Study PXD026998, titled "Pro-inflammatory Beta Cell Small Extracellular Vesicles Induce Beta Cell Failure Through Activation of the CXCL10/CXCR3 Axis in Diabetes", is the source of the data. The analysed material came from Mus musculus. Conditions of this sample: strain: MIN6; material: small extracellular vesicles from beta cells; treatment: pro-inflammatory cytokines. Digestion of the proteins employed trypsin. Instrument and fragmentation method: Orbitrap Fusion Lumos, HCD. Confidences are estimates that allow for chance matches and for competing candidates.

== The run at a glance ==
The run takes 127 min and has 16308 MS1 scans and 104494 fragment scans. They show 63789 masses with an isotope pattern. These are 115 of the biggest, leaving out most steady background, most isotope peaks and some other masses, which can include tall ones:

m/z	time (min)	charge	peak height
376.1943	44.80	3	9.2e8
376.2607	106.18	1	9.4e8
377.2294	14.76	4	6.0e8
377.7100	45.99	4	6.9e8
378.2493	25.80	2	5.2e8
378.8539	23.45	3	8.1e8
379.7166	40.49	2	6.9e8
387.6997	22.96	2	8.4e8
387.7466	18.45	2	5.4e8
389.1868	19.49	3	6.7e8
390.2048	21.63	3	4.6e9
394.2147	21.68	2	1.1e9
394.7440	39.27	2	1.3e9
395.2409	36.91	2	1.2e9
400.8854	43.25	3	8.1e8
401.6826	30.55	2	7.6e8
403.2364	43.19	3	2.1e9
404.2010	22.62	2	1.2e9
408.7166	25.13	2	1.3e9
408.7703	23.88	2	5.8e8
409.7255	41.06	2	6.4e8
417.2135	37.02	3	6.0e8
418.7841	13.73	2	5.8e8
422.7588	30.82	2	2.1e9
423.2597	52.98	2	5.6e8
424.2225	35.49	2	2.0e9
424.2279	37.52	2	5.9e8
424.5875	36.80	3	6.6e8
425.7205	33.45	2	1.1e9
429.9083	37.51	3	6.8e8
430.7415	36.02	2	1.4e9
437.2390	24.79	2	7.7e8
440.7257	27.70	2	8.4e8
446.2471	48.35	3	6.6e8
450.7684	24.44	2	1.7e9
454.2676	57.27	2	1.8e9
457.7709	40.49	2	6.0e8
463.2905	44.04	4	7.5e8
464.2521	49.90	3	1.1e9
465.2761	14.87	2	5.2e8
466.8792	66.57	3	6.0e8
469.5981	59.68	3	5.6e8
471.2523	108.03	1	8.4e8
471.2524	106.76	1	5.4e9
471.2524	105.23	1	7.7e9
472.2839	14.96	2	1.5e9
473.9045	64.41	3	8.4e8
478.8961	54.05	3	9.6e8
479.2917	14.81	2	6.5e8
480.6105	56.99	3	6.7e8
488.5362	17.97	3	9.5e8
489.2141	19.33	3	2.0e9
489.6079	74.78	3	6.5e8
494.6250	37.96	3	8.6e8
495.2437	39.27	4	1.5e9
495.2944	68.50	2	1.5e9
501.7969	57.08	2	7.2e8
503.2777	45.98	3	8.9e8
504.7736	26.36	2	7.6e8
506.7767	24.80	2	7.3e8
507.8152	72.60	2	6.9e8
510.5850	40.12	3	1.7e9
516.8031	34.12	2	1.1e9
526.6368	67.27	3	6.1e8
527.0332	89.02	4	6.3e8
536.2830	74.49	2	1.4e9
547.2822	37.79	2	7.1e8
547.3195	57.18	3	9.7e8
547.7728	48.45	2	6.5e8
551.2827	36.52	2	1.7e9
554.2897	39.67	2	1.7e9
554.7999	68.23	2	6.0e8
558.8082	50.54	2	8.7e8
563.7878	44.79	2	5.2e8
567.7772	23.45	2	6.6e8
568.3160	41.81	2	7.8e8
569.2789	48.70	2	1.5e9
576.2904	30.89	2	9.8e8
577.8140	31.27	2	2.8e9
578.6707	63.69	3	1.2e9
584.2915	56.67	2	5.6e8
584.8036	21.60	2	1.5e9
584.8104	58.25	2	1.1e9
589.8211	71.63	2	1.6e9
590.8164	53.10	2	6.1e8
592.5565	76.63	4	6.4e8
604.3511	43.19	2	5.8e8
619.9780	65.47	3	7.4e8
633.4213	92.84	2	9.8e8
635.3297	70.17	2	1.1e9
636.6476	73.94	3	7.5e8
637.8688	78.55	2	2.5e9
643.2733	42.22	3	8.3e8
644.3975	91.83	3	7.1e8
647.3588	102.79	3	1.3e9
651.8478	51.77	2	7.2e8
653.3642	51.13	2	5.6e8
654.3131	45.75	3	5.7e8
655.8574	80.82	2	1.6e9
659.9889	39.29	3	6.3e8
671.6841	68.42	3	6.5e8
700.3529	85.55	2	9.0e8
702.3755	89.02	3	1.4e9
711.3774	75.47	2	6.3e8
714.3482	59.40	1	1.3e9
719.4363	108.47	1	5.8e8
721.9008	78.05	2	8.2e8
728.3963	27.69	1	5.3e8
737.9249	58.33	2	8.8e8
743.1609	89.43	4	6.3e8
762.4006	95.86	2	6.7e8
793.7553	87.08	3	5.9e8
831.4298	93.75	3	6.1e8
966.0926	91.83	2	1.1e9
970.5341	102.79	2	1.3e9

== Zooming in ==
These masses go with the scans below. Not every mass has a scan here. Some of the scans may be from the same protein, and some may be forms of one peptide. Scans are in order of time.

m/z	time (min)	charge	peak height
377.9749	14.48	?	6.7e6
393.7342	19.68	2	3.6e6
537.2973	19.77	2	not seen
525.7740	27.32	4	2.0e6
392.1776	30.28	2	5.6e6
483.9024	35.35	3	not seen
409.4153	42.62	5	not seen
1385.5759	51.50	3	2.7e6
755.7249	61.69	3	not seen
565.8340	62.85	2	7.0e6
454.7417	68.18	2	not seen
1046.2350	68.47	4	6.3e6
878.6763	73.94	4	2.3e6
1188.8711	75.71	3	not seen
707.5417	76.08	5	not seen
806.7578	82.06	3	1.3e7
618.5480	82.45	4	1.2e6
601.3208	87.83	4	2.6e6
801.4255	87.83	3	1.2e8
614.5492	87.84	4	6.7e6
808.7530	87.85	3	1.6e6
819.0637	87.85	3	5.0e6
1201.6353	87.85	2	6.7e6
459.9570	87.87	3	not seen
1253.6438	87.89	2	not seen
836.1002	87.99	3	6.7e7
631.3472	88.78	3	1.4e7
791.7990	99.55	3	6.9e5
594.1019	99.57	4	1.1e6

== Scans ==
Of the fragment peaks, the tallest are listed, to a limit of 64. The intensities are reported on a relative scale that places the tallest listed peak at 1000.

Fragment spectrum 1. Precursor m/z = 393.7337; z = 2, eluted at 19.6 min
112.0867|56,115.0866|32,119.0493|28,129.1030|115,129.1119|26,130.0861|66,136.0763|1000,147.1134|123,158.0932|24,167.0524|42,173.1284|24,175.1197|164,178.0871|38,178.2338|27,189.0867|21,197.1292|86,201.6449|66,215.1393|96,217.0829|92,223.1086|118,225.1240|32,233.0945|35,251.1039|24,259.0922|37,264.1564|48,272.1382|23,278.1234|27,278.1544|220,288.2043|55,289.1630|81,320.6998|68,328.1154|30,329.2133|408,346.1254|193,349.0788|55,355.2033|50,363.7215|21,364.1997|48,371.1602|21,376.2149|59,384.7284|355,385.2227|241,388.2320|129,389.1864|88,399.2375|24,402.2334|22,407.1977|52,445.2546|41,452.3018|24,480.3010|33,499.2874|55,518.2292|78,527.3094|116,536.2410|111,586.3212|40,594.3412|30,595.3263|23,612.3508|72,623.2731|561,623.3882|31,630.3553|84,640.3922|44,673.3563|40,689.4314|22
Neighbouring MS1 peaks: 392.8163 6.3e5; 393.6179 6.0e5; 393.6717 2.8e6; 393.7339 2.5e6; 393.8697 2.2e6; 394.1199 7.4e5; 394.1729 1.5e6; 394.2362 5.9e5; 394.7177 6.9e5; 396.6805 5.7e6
Ions assigned: -
Interpretation: no confident match

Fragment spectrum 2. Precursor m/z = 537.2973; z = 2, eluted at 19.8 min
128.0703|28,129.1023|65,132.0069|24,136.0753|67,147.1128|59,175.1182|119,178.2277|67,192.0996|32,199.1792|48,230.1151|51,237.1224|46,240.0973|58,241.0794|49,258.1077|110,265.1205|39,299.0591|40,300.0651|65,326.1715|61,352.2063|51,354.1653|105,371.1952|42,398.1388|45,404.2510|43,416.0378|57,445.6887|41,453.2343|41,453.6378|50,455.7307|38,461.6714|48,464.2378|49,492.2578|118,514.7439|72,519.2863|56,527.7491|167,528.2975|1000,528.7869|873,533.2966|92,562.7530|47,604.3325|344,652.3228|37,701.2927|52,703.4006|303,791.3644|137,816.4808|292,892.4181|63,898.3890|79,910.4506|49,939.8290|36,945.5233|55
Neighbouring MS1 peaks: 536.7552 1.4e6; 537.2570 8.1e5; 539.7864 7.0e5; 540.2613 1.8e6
Ions assigned: 129.1023 y1-H2O | 147.1128 y1 | 230.1151 a2 | 240.0973 b2-H2O | 241.0794 b2-NH3 | 258.1077 b2 | 352.2063 y6^2+ | 354.1653 b3-NH3 | 371.1952 b3 | 404.2510 y3 | 453.2343 b4-NH3 | 455.7307 b8-NH3^2+ | 464.2378 b8^2+ | 528.2975 p-H2O^2+ | 528.7869 p-NH3^2+ | 533.2966 y4 | 604.3325 y5 | 652.3228 b6-H2O | 703.4006 y6 | 816.4808 y7 | 910.4506 b8-NH3 | 945.5233 y8
Interpretation: QEIVAEKEK
Certainty: near certain, 99%
Source protein: Coronin-1C (Coro1c, Q9WUM4)

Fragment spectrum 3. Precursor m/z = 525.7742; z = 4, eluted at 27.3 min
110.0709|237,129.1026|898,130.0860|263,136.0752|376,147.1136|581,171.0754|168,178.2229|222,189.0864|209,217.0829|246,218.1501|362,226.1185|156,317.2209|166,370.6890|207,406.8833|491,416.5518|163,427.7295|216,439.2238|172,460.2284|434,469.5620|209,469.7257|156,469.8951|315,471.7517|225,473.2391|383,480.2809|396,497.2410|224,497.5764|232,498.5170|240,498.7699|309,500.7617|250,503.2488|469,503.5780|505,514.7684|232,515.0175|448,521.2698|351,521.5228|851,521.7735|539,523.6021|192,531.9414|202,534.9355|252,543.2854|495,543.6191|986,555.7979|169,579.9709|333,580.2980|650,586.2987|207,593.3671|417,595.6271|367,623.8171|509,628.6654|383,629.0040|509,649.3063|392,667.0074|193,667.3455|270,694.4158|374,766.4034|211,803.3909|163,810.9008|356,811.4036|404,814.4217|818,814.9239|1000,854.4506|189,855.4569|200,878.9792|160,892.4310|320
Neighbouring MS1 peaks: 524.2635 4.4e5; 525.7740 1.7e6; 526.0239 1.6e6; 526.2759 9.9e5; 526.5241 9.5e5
Ions assigned: 110.0709 imm. H | 129.1026 y1-H2O | 130.0860 y1-NH3 | 136.0752 imm. Y | 147.1136 y1 | 189.0864 a2 | 217.0829 b2 | 218.1501 y2 | 226.1185 int QP | 317.2209 y3 | 427.7295 y7^2+ | 469.5620 b12^3+ | 469.8951 b12^3+ 13C | 471.7517 y16^4+ | 473.2391 b4 | 480.2809 y4 | 503.2488 b13^3+ | 521.2698 p-H2O^4+ | 521.5228 p-NH3^4+ | 521.7735 p-NH3^4+ 13C | 543.2854 y14^3+ | 593.3671 y5 | 623.8171 b11^2+ | 628.6654 y16^3+ | 629.0040 y16^3+ 13C | 667.0074 y17^3+ | 667.3455 y17^3+ 13C | 694.4158 y6 | 810.9008 b14^2+ | 811.4036 b14^2+ 13C | 814.4217 y14^2+ | 814.9239 y14^2+ 13C | 854.4506 y7 | 855.4569 y7 13C | 892.4310 b15^2+
Interpretation: TDKQPAQRPSHC[Carbamidomethyl]TIYVAK
Certainty: near certain, 99%
Source protein: Leucine--tRNA ligase, cytoplasmic (Lars1, Q8BMJ2)

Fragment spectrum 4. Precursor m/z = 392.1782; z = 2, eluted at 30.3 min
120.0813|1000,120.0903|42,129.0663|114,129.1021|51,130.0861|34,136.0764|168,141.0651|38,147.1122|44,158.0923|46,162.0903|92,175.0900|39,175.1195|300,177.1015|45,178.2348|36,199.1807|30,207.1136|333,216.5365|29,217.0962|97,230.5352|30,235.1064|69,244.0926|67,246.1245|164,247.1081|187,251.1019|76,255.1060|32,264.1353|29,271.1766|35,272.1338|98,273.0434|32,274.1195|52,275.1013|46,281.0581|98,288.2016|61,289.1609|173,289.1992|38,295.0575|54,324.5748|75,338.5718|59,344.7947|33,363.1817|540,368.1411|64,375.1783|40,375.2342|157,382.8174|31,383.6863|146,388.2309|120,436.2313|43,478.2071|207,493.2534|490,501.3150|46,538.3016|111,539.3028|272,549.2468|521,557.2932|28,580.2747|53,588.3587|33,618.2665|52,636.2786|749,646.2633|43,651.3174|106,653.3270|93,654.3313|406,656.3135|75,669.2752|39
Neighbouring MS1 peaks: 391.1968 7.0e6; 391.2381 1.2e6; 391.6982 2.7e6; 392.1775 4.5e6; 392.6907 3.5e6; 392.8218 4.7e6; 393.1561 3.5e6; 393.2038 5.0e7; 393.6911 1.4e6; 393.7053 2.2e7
Ions assigned: 120.0813 imm. F | 158.0923 y1-NH3 | 175.1195 y1 | 207.1136 a2 | 217.0962 b2-H2O | 235.1064 b2 | 244.0926 int ADG | 363.1817 y3 | 478.2071 y4 | 549.2468 y5 | 618.2665 y6-H2O | 636.2786 y6
Interpretation: FSADGMR
Certainty: near certain, 99%
Source protein: Leucine--tRNA ligase, cytoplasmic (Lars1, Q8BMJ2)

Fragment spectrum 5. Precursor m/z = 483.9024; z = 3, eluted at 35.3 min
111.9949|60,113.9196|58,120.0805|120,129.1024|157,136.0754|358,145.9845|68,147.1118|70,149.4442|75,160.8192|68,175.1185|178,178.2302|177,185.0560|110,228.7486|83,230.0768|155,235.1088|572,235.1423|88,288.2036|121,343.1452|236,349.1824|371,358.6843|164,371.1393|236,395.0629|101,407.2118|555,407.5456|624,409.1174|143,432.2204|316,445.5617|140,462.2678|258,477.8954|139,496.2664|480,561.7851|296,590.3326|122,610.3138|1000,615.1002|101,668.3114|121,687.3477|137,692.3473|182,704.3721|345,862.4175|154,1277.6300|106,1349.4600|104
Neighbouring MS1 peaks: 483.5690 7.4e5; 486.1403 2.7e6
Ions assigned: 120.0805 imm. F | 175.1185 y1 | 230.0768 b2 | 343.1452 int NPM | 358.6843 y5^2+ | 407.2118 y9^3+ | 407.5456 y9^3+ 13C | 432.2204 y6^2+ | 477.8954 p-NH3^3+ | 496.2664 y7^2+ | 561.7851 y8^2+ | 610.3138 y9^2+
Interpretation: DNPMKFPC[Carbamidomethyl]QRR selected as M+1
Certainty: near certain, 99%

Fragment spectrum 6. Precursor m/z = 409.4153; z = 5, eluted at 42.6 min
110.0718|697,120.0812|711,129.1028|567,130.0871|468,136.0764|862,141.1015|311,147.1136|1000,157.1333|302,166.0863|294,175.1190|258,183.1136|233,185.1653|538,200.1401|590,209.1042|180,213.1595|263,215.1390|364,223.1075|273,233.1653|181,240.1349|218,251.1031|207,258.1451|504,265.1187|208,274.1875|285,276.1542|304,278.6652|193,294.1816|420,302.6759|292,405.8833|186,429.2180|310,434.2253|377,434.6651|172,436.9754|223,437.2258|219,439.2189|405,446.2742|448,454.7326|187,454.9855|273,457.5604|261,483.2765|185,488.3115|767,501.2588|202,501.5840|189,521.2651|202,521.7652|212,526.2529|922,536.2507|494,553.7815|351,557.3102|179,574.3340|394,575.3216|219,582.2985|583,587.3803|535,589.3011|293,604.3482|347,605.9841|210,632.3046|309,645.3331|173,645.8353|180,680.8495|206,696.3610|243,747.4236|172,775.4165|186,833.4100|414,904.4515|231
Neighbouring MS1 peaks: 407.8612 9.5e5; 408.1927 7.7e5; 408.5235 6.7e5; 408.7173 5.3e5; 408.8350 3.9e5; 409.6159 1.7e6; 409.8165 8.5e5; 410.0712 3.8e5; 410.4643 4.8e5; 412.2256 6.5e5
Ions assigned: 110.0718 imm. H | 129.1028 y1-H2O | 130.0871 y1-NH3 | 136.0764 imm. Y | 147.1136 y1 | 200.1401 a2 | 258.1451 y2-H2O | 276.1542 y2 | 439.2189 y3 | 501.2588 y13^3+ | 521.2651 y9^2+ | 521.7652 y9^2+ 13C | 526.2529 y4 | 582.2985 y15^3+ | 605.9841 y16^3+ | 696.3610 y6 | 833.4100 y7 | 904.4515 y8
Interpretation: NLASRPYSLHAHGLSYEK
Certainty: near certain, 99%

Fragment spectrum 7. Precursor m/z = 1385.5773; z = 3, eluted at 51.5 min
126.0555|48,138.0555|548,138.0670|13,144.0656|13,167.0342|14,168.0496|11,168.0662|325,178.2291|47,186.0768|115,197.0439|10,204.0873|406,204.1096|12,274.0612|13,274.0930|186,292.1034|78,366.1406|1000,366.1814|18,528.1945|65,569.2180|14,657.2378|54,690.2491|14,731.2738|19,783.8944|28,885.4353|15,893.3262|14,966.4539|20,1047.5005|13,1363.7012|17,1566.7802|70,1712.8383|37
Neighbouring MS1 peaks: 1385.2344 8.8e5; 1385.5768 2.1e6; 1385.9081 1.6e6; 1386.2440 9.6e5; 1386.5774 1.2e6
Ions assigned: -
Interpretation: unidentified

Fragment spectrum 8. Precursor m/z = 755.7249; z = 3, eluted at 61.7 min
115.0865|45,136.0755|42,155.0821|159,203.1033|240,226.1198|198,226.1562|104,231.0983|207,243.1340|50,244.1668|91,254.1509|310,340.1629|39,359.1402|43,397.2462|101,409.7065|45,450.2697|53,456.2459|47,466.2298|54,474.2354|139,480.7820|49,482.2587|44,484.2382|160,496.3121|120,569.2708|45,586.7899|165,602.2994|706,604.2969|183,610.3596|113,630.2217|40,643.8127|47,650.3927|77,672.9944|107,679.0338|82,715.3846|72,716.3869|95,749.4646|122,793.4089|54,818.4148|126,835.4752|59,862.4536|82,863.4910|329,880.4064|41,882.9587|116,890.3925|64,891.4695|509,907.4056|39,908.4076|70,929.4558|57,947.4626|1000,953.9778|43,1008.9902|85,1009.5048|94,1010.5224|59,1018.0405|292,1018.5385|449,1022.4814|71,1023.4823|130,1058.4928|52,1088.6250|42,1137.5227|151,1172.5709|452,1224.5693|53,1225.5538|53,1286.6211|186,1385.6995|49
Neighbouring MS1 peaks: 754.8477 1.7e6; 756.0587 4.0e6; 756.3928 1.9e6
Ions assigned: 155.0821 int PG | 203.1033 a2 | 226.1198 int PQ | 231.0983 b2 | 254.1509 int PGV | 340.1629 int NPQ | 397.2462 int PVSL | 450.2697 int PGVPV | 456.2459 a5 | 466.2298 b5-H2O | 474.2354 y9^2+ | 482.2587 y4 | 484.2382 b5 | 496.3121 int PVSLV | 586.7899 y11^2+ | 602.2994 y5-NH3 | 610.3596 int PVSLVN | 643.8127 y12^2+ | 793.4089 y15^2+ | 882.9587 y17-NH3^2+ | 891.4695 y17^2+ | 929.4558 y9-H2O | 947.4626 y9 | 1009.5048 b20^2+ | 1018.0405 y20^2+ | 1018.5385 y20^2+ 13C | 1058.4928 y10-NH3 | 1172.5709 y11 | 1286.6211 y12 | 1385.6995 y13
Interpretation: TEPGVPVSLVNPQPSSGHFSTK
Certainty: very likely, 90%
Source protein: Leucine--tRNA ligase, cytoplasmic (Lars1, Q8BMJ2)
Likely also present: GDLSNC[Carbamidomethyl]FIPC[Carbamidomethyl]TPK (2+), giving 244.1668 y2 | 715.3846 y6 | 862.4536 y7 | 907.4056 b8 | 1022.4814 y8

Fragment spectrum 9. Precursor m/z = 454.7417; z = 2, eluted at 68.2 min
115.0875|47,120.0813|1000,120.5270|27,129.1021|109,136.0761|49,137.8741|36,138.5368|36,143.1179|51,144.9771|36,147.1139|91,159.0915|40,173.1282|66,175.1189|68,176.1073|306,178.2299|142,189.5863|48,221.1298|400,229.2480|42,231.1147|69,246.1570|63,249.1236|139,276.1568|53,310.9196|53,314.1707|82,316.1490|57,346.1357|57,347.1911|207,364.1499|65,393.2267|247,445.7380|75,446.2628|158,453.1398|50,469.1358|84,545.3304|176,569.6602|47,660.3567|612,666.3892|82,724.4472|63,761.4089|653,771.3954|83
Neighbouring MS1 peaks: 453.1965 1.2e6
Ions assigned: 120.0813 imm. F | 129.1021 y1-H2O | 147.1139 y1 | 221.1298 a2 | 231.1147 b2-H2O | 249.1236 b2 | 276.1568 y2 | 314.1707 int DVV | 316.1490 int TDV | 346.1357 b3-H2O | 347.1911 y3 | 364.1499 b3 | 445.7380 p-H2O^2+ | 446.2628 y4 | 545.3304 y5 | 660.3567 y6 | 761.4089 y7
Interpretation: FTDVVAEK
Certainty: near certain, 99%

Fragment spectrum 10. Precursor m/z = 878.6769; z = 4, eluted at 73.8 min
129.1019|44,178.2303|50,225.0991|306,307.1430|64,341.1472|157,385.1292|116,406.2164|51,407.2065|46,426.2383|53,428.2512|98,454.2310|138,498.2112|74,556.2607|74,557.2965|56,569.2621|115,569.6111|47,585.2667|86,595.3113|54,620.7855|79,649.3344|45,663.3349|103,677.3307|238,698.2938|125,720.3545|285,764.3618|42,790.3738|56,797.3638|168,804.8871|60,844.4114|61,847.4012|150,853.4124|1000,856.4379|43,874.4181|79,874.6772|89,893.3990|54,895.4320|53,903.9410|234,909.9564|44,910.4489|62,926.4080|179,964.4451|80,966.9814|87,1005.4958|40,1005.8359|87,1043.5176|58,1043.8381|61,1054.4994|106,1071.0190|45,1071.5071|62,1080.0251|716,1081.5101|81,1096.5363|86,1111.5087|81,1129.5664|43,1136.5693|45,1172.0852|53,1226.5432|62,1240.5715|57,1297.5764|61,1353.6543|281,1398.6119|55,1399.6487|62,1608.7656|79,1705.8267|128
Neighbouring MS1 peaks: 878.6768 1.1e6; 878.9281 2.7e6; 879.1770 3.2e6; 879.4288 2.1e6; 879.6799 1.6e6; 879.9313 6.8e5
Ions assigned: 129.1019 y1-H2O | 225.0991 b2 | 307.1430 y2 | 341.1472 int PEN | 385.1292 b3 | 406.2164 y3 | 428.2512 int KDAI | 454.2310 int IPEN | 498.2112 b4 | 556.2607 y9^2+ | 585.2667 b10^2+ | 595.3113 int PPLTAD | 620.7855 b11^2+ | 649.3344 y5 | 677.3307 b12^2+ | 698.2938 b6 | 720.3545 y19^3+ | 764.3618 y6 | 790.3738 b14^2+ | 797.3638 b7 | 804.8871 y14^2+ | 844.4114 y15-H2O^2+ | 847.4012 b15^2+ | 853.4124 y15^2+ | 874.4181 p-NH3^4+ | 893.3990 y7 | 895.4320 b16-NH3^2+ | 903.9410 b16^2+ | 909.9564 y16^2+ | 926.4080 b8 | 964.4451 y8 | 966.9814 y17^2+ | 1005.4958 y27^3+ | 1005.8359 y27^3+ 13C | 1054.4994 b9 | 1071.0190 y19-H2O^2+ | 1071.5071 y19-NH3^2+ | 1080.0251 y19^2+ | 1096.5363 y29^3+ | 1111.5087 y9 | 1136.5693 y20^2+ | 1172.0852 y21^2+ | 1226.5432 y10 | 1240.5715 b11 | 1297.5764 y11 | 1353.6543 b12 | 1398.6119 y12 | 1608.7656 y14 | 1705.8267 y15
Interpretation: SHC[Carbamidomethyl]IAEVEKDAIPENLPPLTADFAEDKDVC[Carbamidomethyl]K
Certainty: near certain, 99%

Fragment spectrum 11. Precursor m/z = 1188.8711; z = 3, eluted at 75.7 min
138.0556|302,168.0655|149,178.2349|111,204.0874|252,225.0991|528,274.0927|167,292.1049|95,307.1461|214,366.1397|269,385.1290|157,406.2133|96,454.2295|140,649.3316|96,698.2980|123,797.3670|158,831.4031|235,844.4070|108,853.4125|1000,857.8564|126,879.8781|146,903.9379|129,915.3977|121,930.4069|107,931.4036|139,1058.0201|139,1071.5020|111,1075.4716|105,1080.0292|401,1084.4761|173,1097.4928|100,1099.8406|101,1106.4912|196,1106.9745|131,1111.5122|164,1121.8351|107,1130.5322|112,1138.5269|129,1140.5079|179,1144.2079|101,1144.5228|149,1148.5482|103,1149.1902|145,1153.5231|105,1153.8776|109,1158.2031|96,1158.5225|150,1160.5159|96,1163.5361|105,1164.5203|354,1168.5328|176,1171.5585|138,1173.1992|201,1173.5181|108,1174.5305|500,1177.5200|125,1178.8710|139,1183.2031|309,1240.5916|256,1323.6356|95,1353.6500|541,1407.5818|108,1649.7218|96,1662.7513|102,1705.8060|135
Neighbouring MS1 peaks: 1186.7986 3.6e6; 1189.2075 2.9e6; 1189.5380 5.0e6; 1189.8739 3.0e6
Ions assigned: 225.0991 b2 | 307.1461 y2 | 385.1290 b3 | 406.2133 y3 | 649.3316 y5 | 698.2980 b6 | 797.3670 b7 | 844.4070 y15-H2O^2+ | 853.4125 y15^2+ | 930.4069 b16^2+ | 1075.4716 b19-NH3^2+ | 1106.4912 y19^2+ | 1111.5122 y9 | 1183.2031 p-NH3^3+ | 1353.6500 b12 | 1705.8060 y15
Interpretation: SHC[Carbamidomethyl]IAEVEKDAIPENLPPLTADFAEDKDVC[Carbamidomethyl]K, carrying an iron(III) ion in place of three protons (+52.911 Da) at an undetermined site
Certainty: toss-up, 40%

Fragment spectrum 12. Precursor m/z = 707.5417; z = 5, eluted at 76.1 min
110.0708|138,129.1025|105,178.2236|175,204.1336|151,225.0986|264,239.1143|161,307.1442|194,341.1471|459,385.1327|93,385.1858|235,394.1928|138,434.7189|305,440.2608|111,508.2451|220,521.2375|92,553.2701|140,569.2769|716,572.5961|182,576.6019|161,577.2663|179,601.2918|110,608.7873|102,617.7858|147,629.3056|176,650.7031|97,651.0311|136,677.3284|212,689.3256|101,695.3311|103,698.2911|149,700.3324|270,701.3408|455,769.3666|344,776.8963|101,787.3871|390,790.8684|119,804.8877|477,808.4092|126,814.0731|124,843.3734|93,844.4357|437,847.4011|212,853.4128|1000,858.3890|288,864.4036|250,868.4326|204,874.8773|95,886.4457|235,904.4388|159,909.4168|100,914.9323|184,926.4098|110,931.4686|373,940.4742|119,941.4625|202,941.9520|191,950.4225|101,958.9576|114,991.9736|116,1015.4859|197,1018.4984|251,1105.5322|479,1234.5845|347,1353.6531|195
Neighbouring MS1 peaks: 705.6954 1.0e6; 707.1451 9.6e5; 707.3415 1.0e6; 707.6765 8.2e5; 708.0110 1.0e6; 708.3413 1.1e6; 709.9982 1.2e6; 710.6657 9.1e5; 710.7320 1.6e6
Ions assigned: 110.0708 imm. H | 129.1025 y1-H2O | 225.0986 b2 | 307.1442 y2 | 385.1327 b3 | 521.2375 y4 | 569.2769 y15^3+ | 572.5961 b15^3+ | 677.3284 b12^2+ | 695.3311 y18^3+ | 698.2911 b6 | 804.8877 y14^2+ | 853.4128 y15^2+ | 858.3890 b15^2+ | 914.9323 b16^2+ | 926.4098 b8 | 1353.6531 b12
Interpretation: SHC[Carbamidomethyl]IAEVEKDAIPENLPPLTADFAEDKDVC[Carbamidomethyl]K + a sodium ion in place of a proton (+21.982 Da) (site open)
Certainty: toss-up, 40%

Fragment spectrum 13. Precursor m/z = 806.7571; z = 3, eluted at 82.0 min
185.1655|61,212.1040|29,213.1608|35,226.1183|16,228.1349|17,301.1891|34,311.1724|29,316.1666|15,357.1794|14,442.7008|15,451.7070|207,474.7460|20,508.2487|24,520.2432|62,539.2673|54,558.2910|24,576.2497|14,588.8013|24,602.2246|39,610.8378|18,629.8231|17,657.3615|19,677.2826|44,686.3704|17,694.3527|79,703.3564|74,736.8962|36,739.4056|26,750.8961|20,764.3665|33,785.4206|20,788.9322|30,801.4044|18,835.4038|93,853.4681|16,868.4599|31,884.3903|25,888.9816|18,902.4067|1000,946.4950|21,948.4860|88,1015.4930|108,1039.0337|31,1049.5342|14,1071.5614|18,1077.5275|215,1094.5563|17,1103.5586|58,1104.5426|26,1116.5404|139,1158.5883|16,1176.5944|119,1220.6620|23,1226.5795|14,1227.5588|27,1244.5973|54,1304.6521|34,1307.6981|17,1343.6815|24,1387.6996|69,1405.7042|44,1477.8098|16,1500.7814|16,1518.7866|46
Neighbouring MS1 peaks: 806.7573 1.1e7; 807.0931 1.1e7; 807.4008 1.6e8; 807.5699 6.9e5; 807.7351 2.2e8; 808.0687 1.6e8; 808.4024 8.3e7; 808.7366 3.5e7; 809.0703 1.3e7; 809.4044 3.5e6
Ions assigned: 185.1655 a2 | 213.1608 b2 | 610.8378 y9^2+ | 739.4056 y12^2+ | 785.4206 p-CH4SO^3+ | 853.4681 y14^2+ | 888.9816 y15^2+ | 946.4950 y16^2+ | 1039.0337 y18^2+ | 1071.5614 y19-CH4SO^2+ | 1103.5586 y19^2+ | 1220.6620 y9 | 1307.6981 y10 | 1477.8098 y12
Interpretation: IVEGQDAEVGLSPWQVM[Oxidation]LFRK
Certainty: very likely, 90%
Likely also present: KDEFPFALEVQTLPQTC[Carbamidomethyl]DGPK (3+), giving 301.1891 y3 | 520.2432 b4 | 576.2497 y5 | 764.3665 b6 | 835.4038 b7 | 902.4067 y8 | 948.4860 b8 | 1015.4930 y9 | 1077.5275 b9 | 1116.5404 y10 | 1176.5944 b10 | 1244.5973 y11 | 1304.6521 b11 | 1405.7042 b12 | 1518.7866 b13

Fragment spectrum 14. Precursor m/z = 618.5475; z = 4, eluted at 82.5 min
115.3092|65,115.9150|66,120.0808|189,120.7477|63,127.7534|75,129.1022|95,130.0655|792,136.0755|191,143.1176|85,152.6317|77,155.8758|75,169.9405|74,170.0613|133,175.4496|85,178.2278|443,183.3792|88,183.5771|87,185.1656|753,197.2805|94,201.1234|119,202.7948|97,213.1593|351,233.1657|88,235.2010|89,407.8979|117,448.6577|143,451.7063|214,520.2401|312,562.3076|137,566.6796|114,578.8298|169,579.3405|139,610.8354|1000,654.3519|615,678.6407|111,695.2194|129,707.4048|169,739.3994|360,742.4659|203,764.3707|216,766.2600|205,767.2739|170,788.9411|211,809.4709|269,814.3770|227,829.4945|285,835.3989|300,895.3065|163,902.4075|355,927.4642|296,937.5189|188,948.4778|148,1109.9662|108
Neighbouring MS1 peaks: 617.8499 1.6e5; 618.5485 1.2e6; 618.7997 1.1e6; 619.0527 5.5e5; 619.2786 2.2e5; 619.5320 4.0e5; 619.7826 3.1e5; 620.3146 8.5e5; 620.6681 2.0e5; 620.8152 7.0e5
Compared with scan 13, this peptide measures about 52.91 Da heavier. The peaks in common include that scan's b2, y9^2+ and y12^2+.
Ions assigned: 120.0808 imm. F | 129.1022 y1-H2O | 185.1656 a2 | 201.1234 int LS | 213.1593 b2 | 562.3076 y8^2+ | 610.8354 y9^2+ | 654.3519 y10^2+ | 695.2194 b6 | 707.4048 y12-CH4SO^2+ | 739.3994 y12^2+ | 766.2600 b7 | 788.9411 y13^2+ | 809.4709 y6 | 895.3065 b8 | 937.5189 y7
Interpretation: IVEGQDAEVGLSPWQVM[Oxidation]LFRK + an iron(III) ion in place of three protons (+52.911 Da) (site open)
Certainty: very likely, 90%

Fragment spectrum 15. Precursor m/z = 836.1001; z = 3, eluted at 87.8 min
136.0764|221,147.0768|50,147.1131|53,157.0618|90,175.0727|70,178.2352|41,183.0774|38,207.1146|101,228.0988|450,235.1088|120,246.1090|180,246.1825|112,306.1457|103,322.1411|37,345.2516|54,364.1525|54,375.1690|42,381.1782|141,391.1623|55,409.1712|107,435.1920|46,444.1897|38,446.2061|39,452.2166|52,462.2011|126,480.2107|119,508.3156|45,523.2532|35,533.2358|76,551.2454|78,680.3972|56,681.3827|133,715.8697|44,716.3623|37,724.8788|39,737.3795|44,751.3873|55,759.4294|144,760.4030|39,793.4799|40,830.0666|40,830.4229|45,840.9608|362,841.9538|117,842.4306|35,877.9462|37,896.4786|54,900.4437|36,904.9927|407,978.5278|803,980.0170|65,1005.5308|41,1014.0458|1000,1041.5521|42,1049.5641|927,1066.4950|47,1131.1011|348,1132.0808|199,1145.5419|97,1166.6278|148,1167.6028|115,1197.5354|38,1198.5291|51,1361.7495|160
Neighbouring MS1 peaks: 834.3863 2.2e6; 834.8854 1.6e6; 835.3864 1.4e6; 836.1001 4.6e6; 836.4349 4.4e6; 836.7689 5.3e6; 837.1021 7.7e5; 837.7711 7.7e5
Ions assigned: 136.0764 imm. Y | 147.0768 a2 | 147.1131 y1 | 157.0618 b2-H2O | 175.0727 b2 | 207.1146 int AY-CO | 228.0988 b3-H2O | 235.1088 int AY | 246.1090 b3 | 246.1825 y2 | 306.1457 int AYA | 322.1411 int SAY | 345.2516 y3 | 375.1690 int STW | 381.1782 a4 | 391.1623 b4-H2O | 409.1712 b4 | 452.2166 a5 | 462.2011 b5-H2O | 480.2107 b5 | 508.3156 y4 | 523.2532 a6 | 533.2358 b6-H2O | 551.2454 b6 | 680.3972 y6 | 681.3827 y12^2+ | 759.4294 y13^2+ | 793.4799 y7 | 830.4229 p-NH3^3+ | 840.9608 y14^2+ | 896.4786 y15-NH3^2+ | 904.9927 y15^2+ | 978.5278 y16^2+ | 1005.5308 y17-NH3^2+ | 1014.0458 y17^2+ | 1049.5641 y18^2+ | 1131.1011 y19^2+ | 1145.5419 b10 | 1166.6278 y20^2+ | 1361.7495 y12
Interpretation: SSAYAAFQYRPPSTWLTAYVVK
Certainty: near certain, 99%

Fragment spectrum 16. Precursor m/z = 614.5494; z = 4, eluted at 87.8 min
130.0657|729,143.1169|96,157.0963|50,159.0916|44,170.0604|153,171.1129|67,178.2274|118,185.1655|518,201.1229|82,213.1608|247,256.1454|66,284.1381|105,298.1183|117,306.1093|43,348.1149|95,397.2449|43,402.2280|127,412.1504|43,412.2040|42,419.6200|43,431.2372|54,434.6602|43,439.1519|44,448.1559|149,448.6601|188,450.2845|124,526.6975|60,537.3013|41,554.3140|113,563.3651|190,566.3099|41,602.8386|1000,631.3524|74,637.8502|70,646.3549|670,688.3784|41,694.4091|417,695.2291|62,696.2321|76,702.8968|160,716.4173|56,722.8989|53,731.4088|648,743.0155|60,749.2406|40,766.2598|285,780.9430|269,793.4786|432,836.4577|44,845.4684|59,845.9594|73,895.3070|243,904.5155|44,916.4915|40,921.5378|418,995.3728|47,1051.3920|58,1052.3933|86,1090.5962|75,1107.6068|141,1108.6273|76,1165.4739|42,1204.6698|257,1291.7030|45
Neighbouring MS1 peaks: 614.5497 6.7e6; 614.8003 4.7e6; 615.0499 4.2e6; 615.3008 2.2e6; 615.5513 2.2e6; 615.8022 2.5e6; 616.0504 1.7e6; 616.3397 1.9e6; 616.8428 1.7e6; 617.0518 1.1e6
Against scan 14, the neutral mass is about 15.99 Da lighter. The peaks in common include scan 14's b2, b6, b7 and b8. Moved by the same mass, divided by the ion's charge: that scan's y6 to 793.4786, y7 to 921.5378, y8^2+ to 554.3140, y9^2+ to 602.8386, y10^2+ to 646.3549.
Ions assigned: 143.1169 int GL-CO | 157.0963 int VG | 159.0916 imm. W | 171.1129 int GL | 185.1655 a2 | 201.1229 int LS | 213.1608 b2 | 256.1454 int PW-CO | 284.1381 int PW | 397.2449 y6^2+ | 402.2280 y9^3+ | 431.2372 y10^3+ | 450.2845 y3 | 554.3140 y8^2+ | 563.3651 y4 | 602.8386 y9^2+ | 646.3549 y10^2+ | 694.4091 y5 | 695.2291 b6 | 702.8968 y11^2+ | 722.8989 y12-NH3^2+ | 731.4088 y12^2+ | 749.2406 b7-NH3 | 766.2598 b7 | 780.9430 y13^2+ | 793.4786 y6 | 836.4577 y14-H2O^2+ | 845.4684 y14^2+ | 895.3070 b8 | 904.5155 y7-NH3 | 921.5378 y7 | 1051.3920 b10 | 1090.5962 y8-NH3 | 1204.6698 y9 | 1291.7030 y10
Interpretation: IVEGQDAEVGLSPWQVMLFRK, carrying an iron(III) ion in place of three protons (+52.911 Da) at an undetermined site
Certainty: very likely, 90%

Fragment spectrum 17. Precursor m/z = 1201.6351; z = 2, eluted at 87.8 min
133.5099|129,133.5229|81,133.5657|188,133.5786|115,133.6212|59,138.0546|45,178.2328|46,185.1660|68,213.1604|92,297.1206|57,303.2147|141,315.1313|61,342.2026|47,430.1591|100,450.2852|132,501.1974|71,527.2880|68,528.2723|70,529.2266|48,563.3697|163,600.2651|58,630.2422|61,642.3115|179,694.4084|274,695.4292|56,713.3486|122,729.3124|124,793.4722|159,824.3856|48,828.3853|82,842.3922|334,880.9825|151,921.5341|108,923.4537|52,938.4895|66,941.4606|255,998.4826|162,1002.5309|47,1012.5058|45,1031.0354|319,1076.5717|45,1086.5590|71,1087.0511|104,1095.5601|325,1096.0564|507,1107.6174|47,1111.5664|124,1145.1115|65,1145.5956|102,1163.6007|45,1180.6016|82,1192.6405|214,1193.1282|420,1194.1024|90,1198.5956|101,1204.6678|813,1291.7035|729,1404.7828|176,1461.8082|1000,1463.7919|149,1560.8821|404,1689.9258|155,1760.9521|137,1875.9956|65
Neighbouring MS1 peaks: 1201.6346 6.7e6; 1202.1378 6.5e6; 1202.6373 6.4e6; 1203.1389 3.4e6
Relative to scan 13, this peptide measures about 15.99 Da lighter. Recurring here: scan 13's b2. Moved by the same mass, divided by the ion's charge: that scan's y9 to 1204.6678, y10 to 1291.7035, y12 to 1461.8082, y15^2+ to 880.9825, y16^2+ to 938.4895.
Ions assigned: 185.1660 a2 | 213.1604 b2 | 297.1206 int EGQ-H2O | 303.2147 y2 | 315.1313 int EGQ | 342.2026 b3 | 430.1591 int EGQD | 450.2852 y3 | 527.2880 b5 | 563.3697 y4 | 642.3115 b6 | 694.4084 y5 | 713.3486 b7 | 793.4722 y6 | 824.3856 b8-H2O | 842.3922 b8 | 880.9825 y15^2+ | 921.5341 y7 | 923.4537 b9-H2O | 938.4895 y16^2+ | 941.4606 b9 | 998.4826 b10 | 1002.5309 y17^2+ | 1031.0354 y18^2+ | 1086.5590 y19-H2O^2+ | 1087.0511 y19-NH3^2+ | 1095.5601 y19^2+ | 1096.0564 y19^2+ 13C | 1107.6174 y8 | 1111.5664 b11 | 1180.6016 b12-H2O | 1192.6405 p-H2O^2+ | 1193.1282 p-NH3^2+ | 1198.5956 b12 | 1204.6678 y9 | 1291.7035 y10 | 1404.7828 y11 | 1461.8082 y12 | 1560.8821 y13 | 1689.9258 y14 | 1760.9521 y15 | 1875.9956 y16
Interpretation: IVEGQDAEVGLSPWQVMLFRK
Certainty: near certain, 99%

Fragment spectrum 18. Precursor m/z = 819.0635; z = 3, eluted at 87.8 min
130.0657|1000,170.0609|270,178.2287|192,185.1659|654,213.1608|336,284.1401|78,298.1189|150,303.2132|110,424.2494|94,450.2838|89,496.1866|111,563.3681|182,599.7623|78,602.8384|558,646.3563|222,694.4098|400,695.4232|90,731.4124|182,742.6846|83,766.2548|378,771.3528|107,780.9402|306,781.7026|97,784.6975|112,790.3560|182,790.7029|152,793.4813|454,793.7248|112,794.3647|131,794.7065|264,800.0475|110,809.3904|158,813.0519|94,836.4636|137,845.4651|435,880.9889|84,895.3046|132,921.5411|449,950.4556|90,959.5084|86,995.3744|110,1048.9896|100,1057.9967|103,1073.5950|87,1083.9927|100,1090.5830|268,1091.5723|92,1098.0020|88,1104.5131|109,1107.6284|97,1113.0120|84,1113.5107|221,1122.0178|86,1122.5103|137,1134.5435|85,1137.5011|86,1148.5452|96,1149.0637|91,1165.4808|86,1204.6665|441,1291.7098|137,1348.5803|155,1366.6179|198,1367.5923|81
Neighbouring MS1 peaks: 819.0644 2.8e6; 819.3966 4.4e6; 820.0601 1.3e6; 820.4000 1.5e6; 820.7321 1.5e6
Same neutral mass as scan 16, in a different charge state and at about the same time. A modification may sit on another residue here, which would move the fragments between the two sites. Shared peaks include that scan's y7, y9, y9^2+, y10, y10^2+, y12^2+, y13^2+ and y14^2+.
Ions assigned: 185.1659 a2 | 213.1608 b2 | 284.1401 int PW | 303.2132 y2 | 450.2838 y3 | 563.3681 y4 | 602.8384 y9^2+ | 646.3563 y10^2+ | 694.4098 y5 | 731.4124 y12^2+ | 766.2548 b7 | 780.9402 y13^2+ | 793.4813 y6 | 813.0519 p-H2O^3+ | 836.4636 y14-H2O^2+ | 845.4651 y14^2+ | 880.9889 y15^2+ | 895.3046 b8 | 921.5411 y7 | 1048.9896 y18-NH3^2+ | 1090.5830 y8-NH3 | 1107.6284 y8 | 1113.0120 y19-H2O^2+ | 1113.5107 y19-NH3^2+ | 1122.0178 y19^2+ | 1122.5103 y19^2+ 13C | 1204.6665 y9 | 1291.7098 y10 | 1348.5803 b13
Interpretation: IVEGQDAEVGLSPWQVMLFRK plus an iron(III) ion in place of three protons (+52.911 Da), site not determined
Certainty: very likely, 90%

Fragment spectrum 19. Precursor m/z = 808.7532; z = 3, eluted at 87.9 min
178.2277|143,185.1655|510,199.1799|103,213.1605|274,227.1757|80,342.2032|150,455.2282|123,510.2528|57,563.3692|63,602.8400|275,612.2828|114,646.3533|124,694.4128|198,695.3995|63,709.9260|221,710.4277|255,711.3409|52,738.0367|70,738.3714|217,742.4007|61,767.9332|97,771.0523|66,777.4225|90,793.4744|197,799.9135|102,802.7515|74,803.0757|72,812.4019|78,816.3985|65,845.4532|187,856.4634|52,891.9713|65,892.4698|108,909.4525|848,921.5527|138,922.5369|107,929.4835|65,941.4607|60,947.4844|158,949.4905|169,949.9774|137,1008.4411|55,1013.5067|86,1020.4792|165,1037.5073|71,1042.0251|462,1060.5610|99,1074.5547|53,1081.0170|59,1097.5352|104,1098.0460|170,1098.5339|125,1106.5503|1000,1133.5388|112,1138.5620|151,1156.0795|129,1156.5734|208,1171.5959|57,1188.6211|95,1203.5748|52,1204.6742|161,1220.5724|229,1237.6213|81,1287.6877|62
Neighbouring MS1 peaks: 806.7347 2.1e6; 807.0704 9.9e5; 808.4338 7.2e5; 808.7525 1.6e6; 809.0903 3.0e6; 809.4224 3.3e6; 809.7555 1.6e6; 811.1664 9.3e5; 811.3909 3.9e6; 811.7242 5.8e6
Ions assigned: -
Interpretation: unassigned

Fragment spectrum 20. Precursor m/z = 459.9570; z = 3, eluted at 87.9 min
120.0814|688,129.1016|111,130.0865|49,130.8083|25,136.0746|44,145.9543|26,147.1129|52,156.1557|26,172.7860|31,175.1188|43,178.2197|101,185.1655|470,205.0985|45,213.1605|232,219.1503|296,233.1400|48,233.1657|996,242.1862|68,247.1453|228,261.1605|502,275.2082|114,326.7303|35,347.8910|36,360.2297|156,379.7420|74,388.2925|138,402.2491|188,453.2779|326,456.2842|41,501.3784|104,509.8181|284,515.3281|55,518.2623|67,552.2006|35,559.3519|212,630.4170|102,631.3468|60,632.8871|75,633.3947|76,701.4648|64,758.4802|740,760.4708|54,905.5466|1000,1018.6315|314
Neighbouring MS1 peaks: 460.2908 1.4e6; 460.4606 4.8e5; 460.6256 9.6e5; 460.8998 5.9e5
Ions assigned: 120.0814 imm. F | 129.1016 y1-H2O | 130.0865 y1-NH3 | 147.1129 y1 | 185.1655 int VL-CO | 205.0985 int FG | 213.1605 int VL | 219.1503 int FV-CO | 233.1657 a2 | 242.1862 int LK | 247.1453 int FV | 261.1605 b2 | 275.2082 y2 | 360.2297 b3 | 379.7420 y7^2+ | 388.2925 y3 | 453.2779 y8^2+ | 501.3784 y4 | 509.8181 y9^2+ | 559.3519 y10^2+ | 630.4170 y5 | 632.8871 y11^2+ | 633.3947 y11^2+ 13C | 701.4648 y6 | 758.4802 y7 | 905.5466 y8 | 1018.6315 y9
Interpretation: LFVLFGAEILKK
Certainty: near certain, 99%
Source protein: Transaldolase (Taldo1, Q93092)

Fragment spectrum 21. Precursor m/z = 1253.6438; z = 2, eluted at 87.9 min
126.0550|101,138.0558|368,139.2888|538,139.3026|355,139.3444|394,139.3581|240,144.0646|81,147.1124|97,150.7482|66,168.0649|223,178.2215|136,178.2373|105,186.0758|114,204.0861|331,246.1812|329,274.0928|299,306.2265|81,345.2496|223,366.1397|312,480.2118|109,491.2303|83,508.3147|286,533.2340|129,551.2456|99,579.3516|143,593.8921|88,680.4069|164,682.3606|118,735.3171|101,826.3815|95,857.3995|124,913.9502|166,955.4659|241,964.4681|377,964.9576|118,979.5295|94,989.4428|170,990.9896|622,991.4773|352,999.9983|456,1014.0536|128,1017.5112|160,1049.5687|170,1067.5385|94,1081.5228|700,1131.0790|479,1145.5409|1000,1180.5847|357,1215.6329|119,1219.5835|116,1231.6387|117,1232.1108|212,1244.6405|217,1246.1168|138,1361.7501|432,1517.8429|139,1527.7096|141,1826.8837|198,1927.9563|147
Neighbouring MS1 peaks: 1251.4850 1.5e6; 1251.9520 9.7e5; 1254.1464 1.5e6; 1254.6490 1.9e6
Same neutral mass as scan 15, at another charge and at about the same time. Shared peaks include scan 15's y2, y3, y4, y6, y12, y17^2+, y18^2+ and y19^2+.
Ions assigned: 147.1124 y1 | 246.1812 y2 | 345.2496 y3 | 480.2118 b5 | 508.3147 y4 | 533.2340 b6-H2O | 551.2456 b6 | 579.3516 y5 | 680.4069 y6 | 682.3606 int PPSTWL | 826.3815 b8 | 857.3995 b15^2+ | 913.9502 b16^2+ | 955.4659 b17-H2O^2+ | 964.4681 b17^2+ | 989.4428 b9 | 990.9896 b18-H2O^2+ | 991.4773 b18-NH3^2+ | 999.9983 b18^2+ | 1014.0536 y17^2+ | 1049.5687 y18^2+ | 1081.5228 b19^2+ | 1131.0790 y19^2+ | 1145.5409 b10 | 1180.5847 b21^2+ | 1244.6405 p-H2O^2+ | 1361.7501 y12 | 1517.8429 y13 | 1527.7096 b14 | 1826.8837 b16 | 1927.9563 b17
Interpretation: SSAYAAFQYRPPSTWLTAYVVK
Certainty: near certain, 99%

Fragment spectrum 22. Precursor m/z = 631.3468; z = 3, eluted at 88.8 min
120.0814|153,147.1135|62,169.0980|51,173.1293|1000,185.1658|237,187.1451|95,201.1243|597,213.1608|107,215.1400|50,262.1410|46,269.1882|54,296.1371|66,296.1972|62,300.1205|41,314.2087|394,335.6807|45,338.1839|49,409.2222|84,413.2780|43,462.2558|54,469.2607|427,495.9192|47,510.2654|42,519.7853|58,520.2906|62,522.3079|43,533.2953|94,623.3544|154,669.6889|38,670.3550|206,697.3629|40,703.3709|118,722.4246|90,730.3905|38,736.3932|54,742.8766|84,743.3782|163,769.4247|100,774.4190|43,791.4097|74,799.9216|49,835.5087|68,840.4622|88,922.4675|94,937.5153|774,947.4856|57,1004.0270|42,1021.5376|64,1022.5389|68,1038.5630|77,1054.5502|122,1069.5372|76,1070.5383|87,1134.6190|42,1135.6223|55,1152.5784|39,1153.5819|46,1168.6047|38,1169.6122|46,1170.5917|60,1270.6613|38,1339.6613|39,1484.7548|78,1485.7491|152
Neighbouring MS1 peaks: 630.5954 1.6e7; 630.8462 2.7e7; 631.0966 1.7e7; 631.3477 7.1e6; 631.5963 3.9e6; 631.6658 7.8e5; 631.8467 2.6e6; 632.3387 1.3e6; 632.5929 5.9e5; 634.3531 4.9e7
Ions assigned: 120.0814 imm. F | 147.1135 y1 | 262.1410 y2 | 840.4622 b8 | 1054.5502 b10
Interpretation: IPGRVSTEVDARLSFDK selected as M+2
Certainty: long shot, 35%
Source protein: Transaldolase (Taldo1, Q93092), if the peptide is right

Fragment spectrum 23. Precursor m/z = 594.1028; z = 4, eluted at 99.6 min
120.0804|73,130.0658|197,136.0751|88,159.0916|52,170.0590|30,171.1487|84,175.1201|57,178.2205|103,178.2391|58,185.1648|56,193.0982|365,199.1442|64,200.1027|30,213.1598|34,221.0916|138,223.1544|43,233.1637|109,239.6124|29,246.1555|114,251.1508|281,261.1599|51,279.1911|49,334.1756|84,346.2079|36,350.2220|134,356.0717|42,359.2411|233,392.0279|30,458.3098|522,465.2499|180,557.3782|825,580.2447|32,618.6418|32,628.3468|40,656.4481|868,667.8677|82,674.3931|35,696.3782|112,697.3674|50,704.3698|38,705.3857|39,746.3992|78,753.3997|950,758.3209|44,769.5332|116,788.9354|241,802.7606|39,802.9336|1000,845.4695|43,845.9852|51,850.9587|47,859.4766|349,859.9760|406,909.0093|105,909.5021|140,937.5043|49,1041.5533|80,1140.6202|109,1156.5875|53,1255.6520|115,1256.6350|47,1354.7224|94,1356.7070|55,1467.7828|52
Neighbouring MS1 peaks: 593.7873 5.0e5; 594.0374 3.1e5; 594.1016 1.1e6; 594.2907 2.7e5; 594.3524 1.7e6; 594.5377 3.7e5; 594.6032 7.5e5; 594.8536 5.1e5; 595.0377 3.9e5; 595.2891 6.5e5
Ions assigned: 120.0804 imm. F | 171.1487 int VV-CO | 175.1201 y1 | 185.1648 int VL-CO | 199.1442 int VV | 213.1598 int VL | 223.1544 a2 | 246.1555 y2 | 251.1508 b2 | 279.1911 y5^2+ | 350.2220 b3 | 359.2411 y3 | 458.3098 y4 | 465.2499 b4 | 557.3782 y5 | 656.4481 y6 | 667.8677 b11^2+ | 696.3782 b12^2+ | 753.3997 b13^2+ | 769.5332 y7 | 802.9336 b14^2+ | 850.9587 b15-NH3^2+ | 859.4766 b15^2+ | 859.9760 b15^2+ 13C | 909.0093 b16^2+
Interpretation: LHVDPENFRLLGNVLVVVLAR
Certainty: near certain, 99%

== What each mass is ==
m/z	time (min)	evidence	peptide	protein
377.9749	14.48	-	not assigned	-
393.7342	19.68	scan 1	not assigned	-
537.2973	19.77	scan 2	QEIVAEKEK	Coro1c
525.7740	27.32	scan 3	TDKQPAQRPSHC[Carbamidomethyl]TIYVAK	Lars1
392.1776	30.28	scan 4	FSADGMR	Lars1
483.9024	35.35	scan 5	DNPMKFPC[Carbamidomethyl]QRR selected as M+1	-
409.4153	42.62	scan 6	NLASRPYSLHAHGLSYEK	-
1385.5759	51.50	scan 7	not assigned	-
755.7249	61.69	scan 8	TEPGVPVSLVNPQPSSGHFSTK	Lars1
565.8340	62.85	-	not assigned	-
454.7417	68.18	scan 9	FTDVVAEK	-
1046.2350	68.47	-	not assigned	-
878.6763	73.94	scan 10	SHC[Carbamidomethyl]IAEVEKDAIPENLPPLTADFAEDKDVC[Carbamidomethyl]K	-
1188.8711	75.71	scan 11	SHC[Carbamidomethyl]IAEVEKDAIPENLPPLTADFAEDKDVC[Carbamidomethyl]K with an iron(III) ion in place of three protons (+52.911 Da) (unlocalised) (only a guess)	-
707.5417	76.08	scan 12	SHC[Carbamidomethyl]IAEVEKDAIPENLPPLTADFAEDKDVC[Carbamidomethyl]K with a sodium ion in place of a proton (+21.982 Da); the site is not settled (only a guess)	-
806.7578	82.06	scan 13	IVEGQDAEVGLSPWQVM[Oxidation]LFRK	-
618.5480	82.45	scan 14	IVEGQDAEVGLSPWQVM[Oxidation]LFRK + an iron(III) ion in place of three protons (+52.911 Da) (site open)	-
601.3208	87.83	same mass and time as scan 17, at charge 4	IVEGQDAEVGLSPWQVMLFRK	-
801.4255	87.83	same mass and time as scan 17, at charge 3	IVEGQDAEVGLSPWQVMLFRK	-
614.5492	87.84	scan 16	IVEGQDAEVGLSPWQVMLFRK, carrying an iron(III) ion in place of three protons (+52.911 Da) at an undetermined site	-
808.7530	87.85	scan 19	not assigned	-
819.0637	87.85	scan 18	IVEGQDAEVGLSPWQVMLFRK, carrying an iron(III) ion in place of three protons (+52.911 Da) at an undetermined site	-
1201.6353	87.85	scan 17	IVEGQDAEVGLSPWQVMLFRK	-
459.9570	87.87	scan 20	LFVLFGAEILKK	Taldo1
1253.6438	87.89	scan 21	SSAYAAFQYRPPSTWLTAYVVK	-
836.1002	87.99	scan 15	SSAYAAFQYRPPSTWLTAYVVK	-
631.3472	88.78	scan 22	IPGRVSTEVDARLSFDK selected as M+2 (only a guess)	Taldo1, if the peptide is right
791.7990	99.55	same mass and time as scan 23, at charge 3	LHVDPENFRLLGNVLVVVLAR	-
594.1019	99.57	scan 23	LHVDPENFRLLGNVLVVVLAR	-

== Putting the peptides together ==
- Scans 3, 4 and 8: 3 peptides of Leucine--tRNA ligase, cytoplasmic (Lars1, Q8BMJ2). These scans cover residues 736-742, 927-944 and 1065-1086 of its 1178 residues.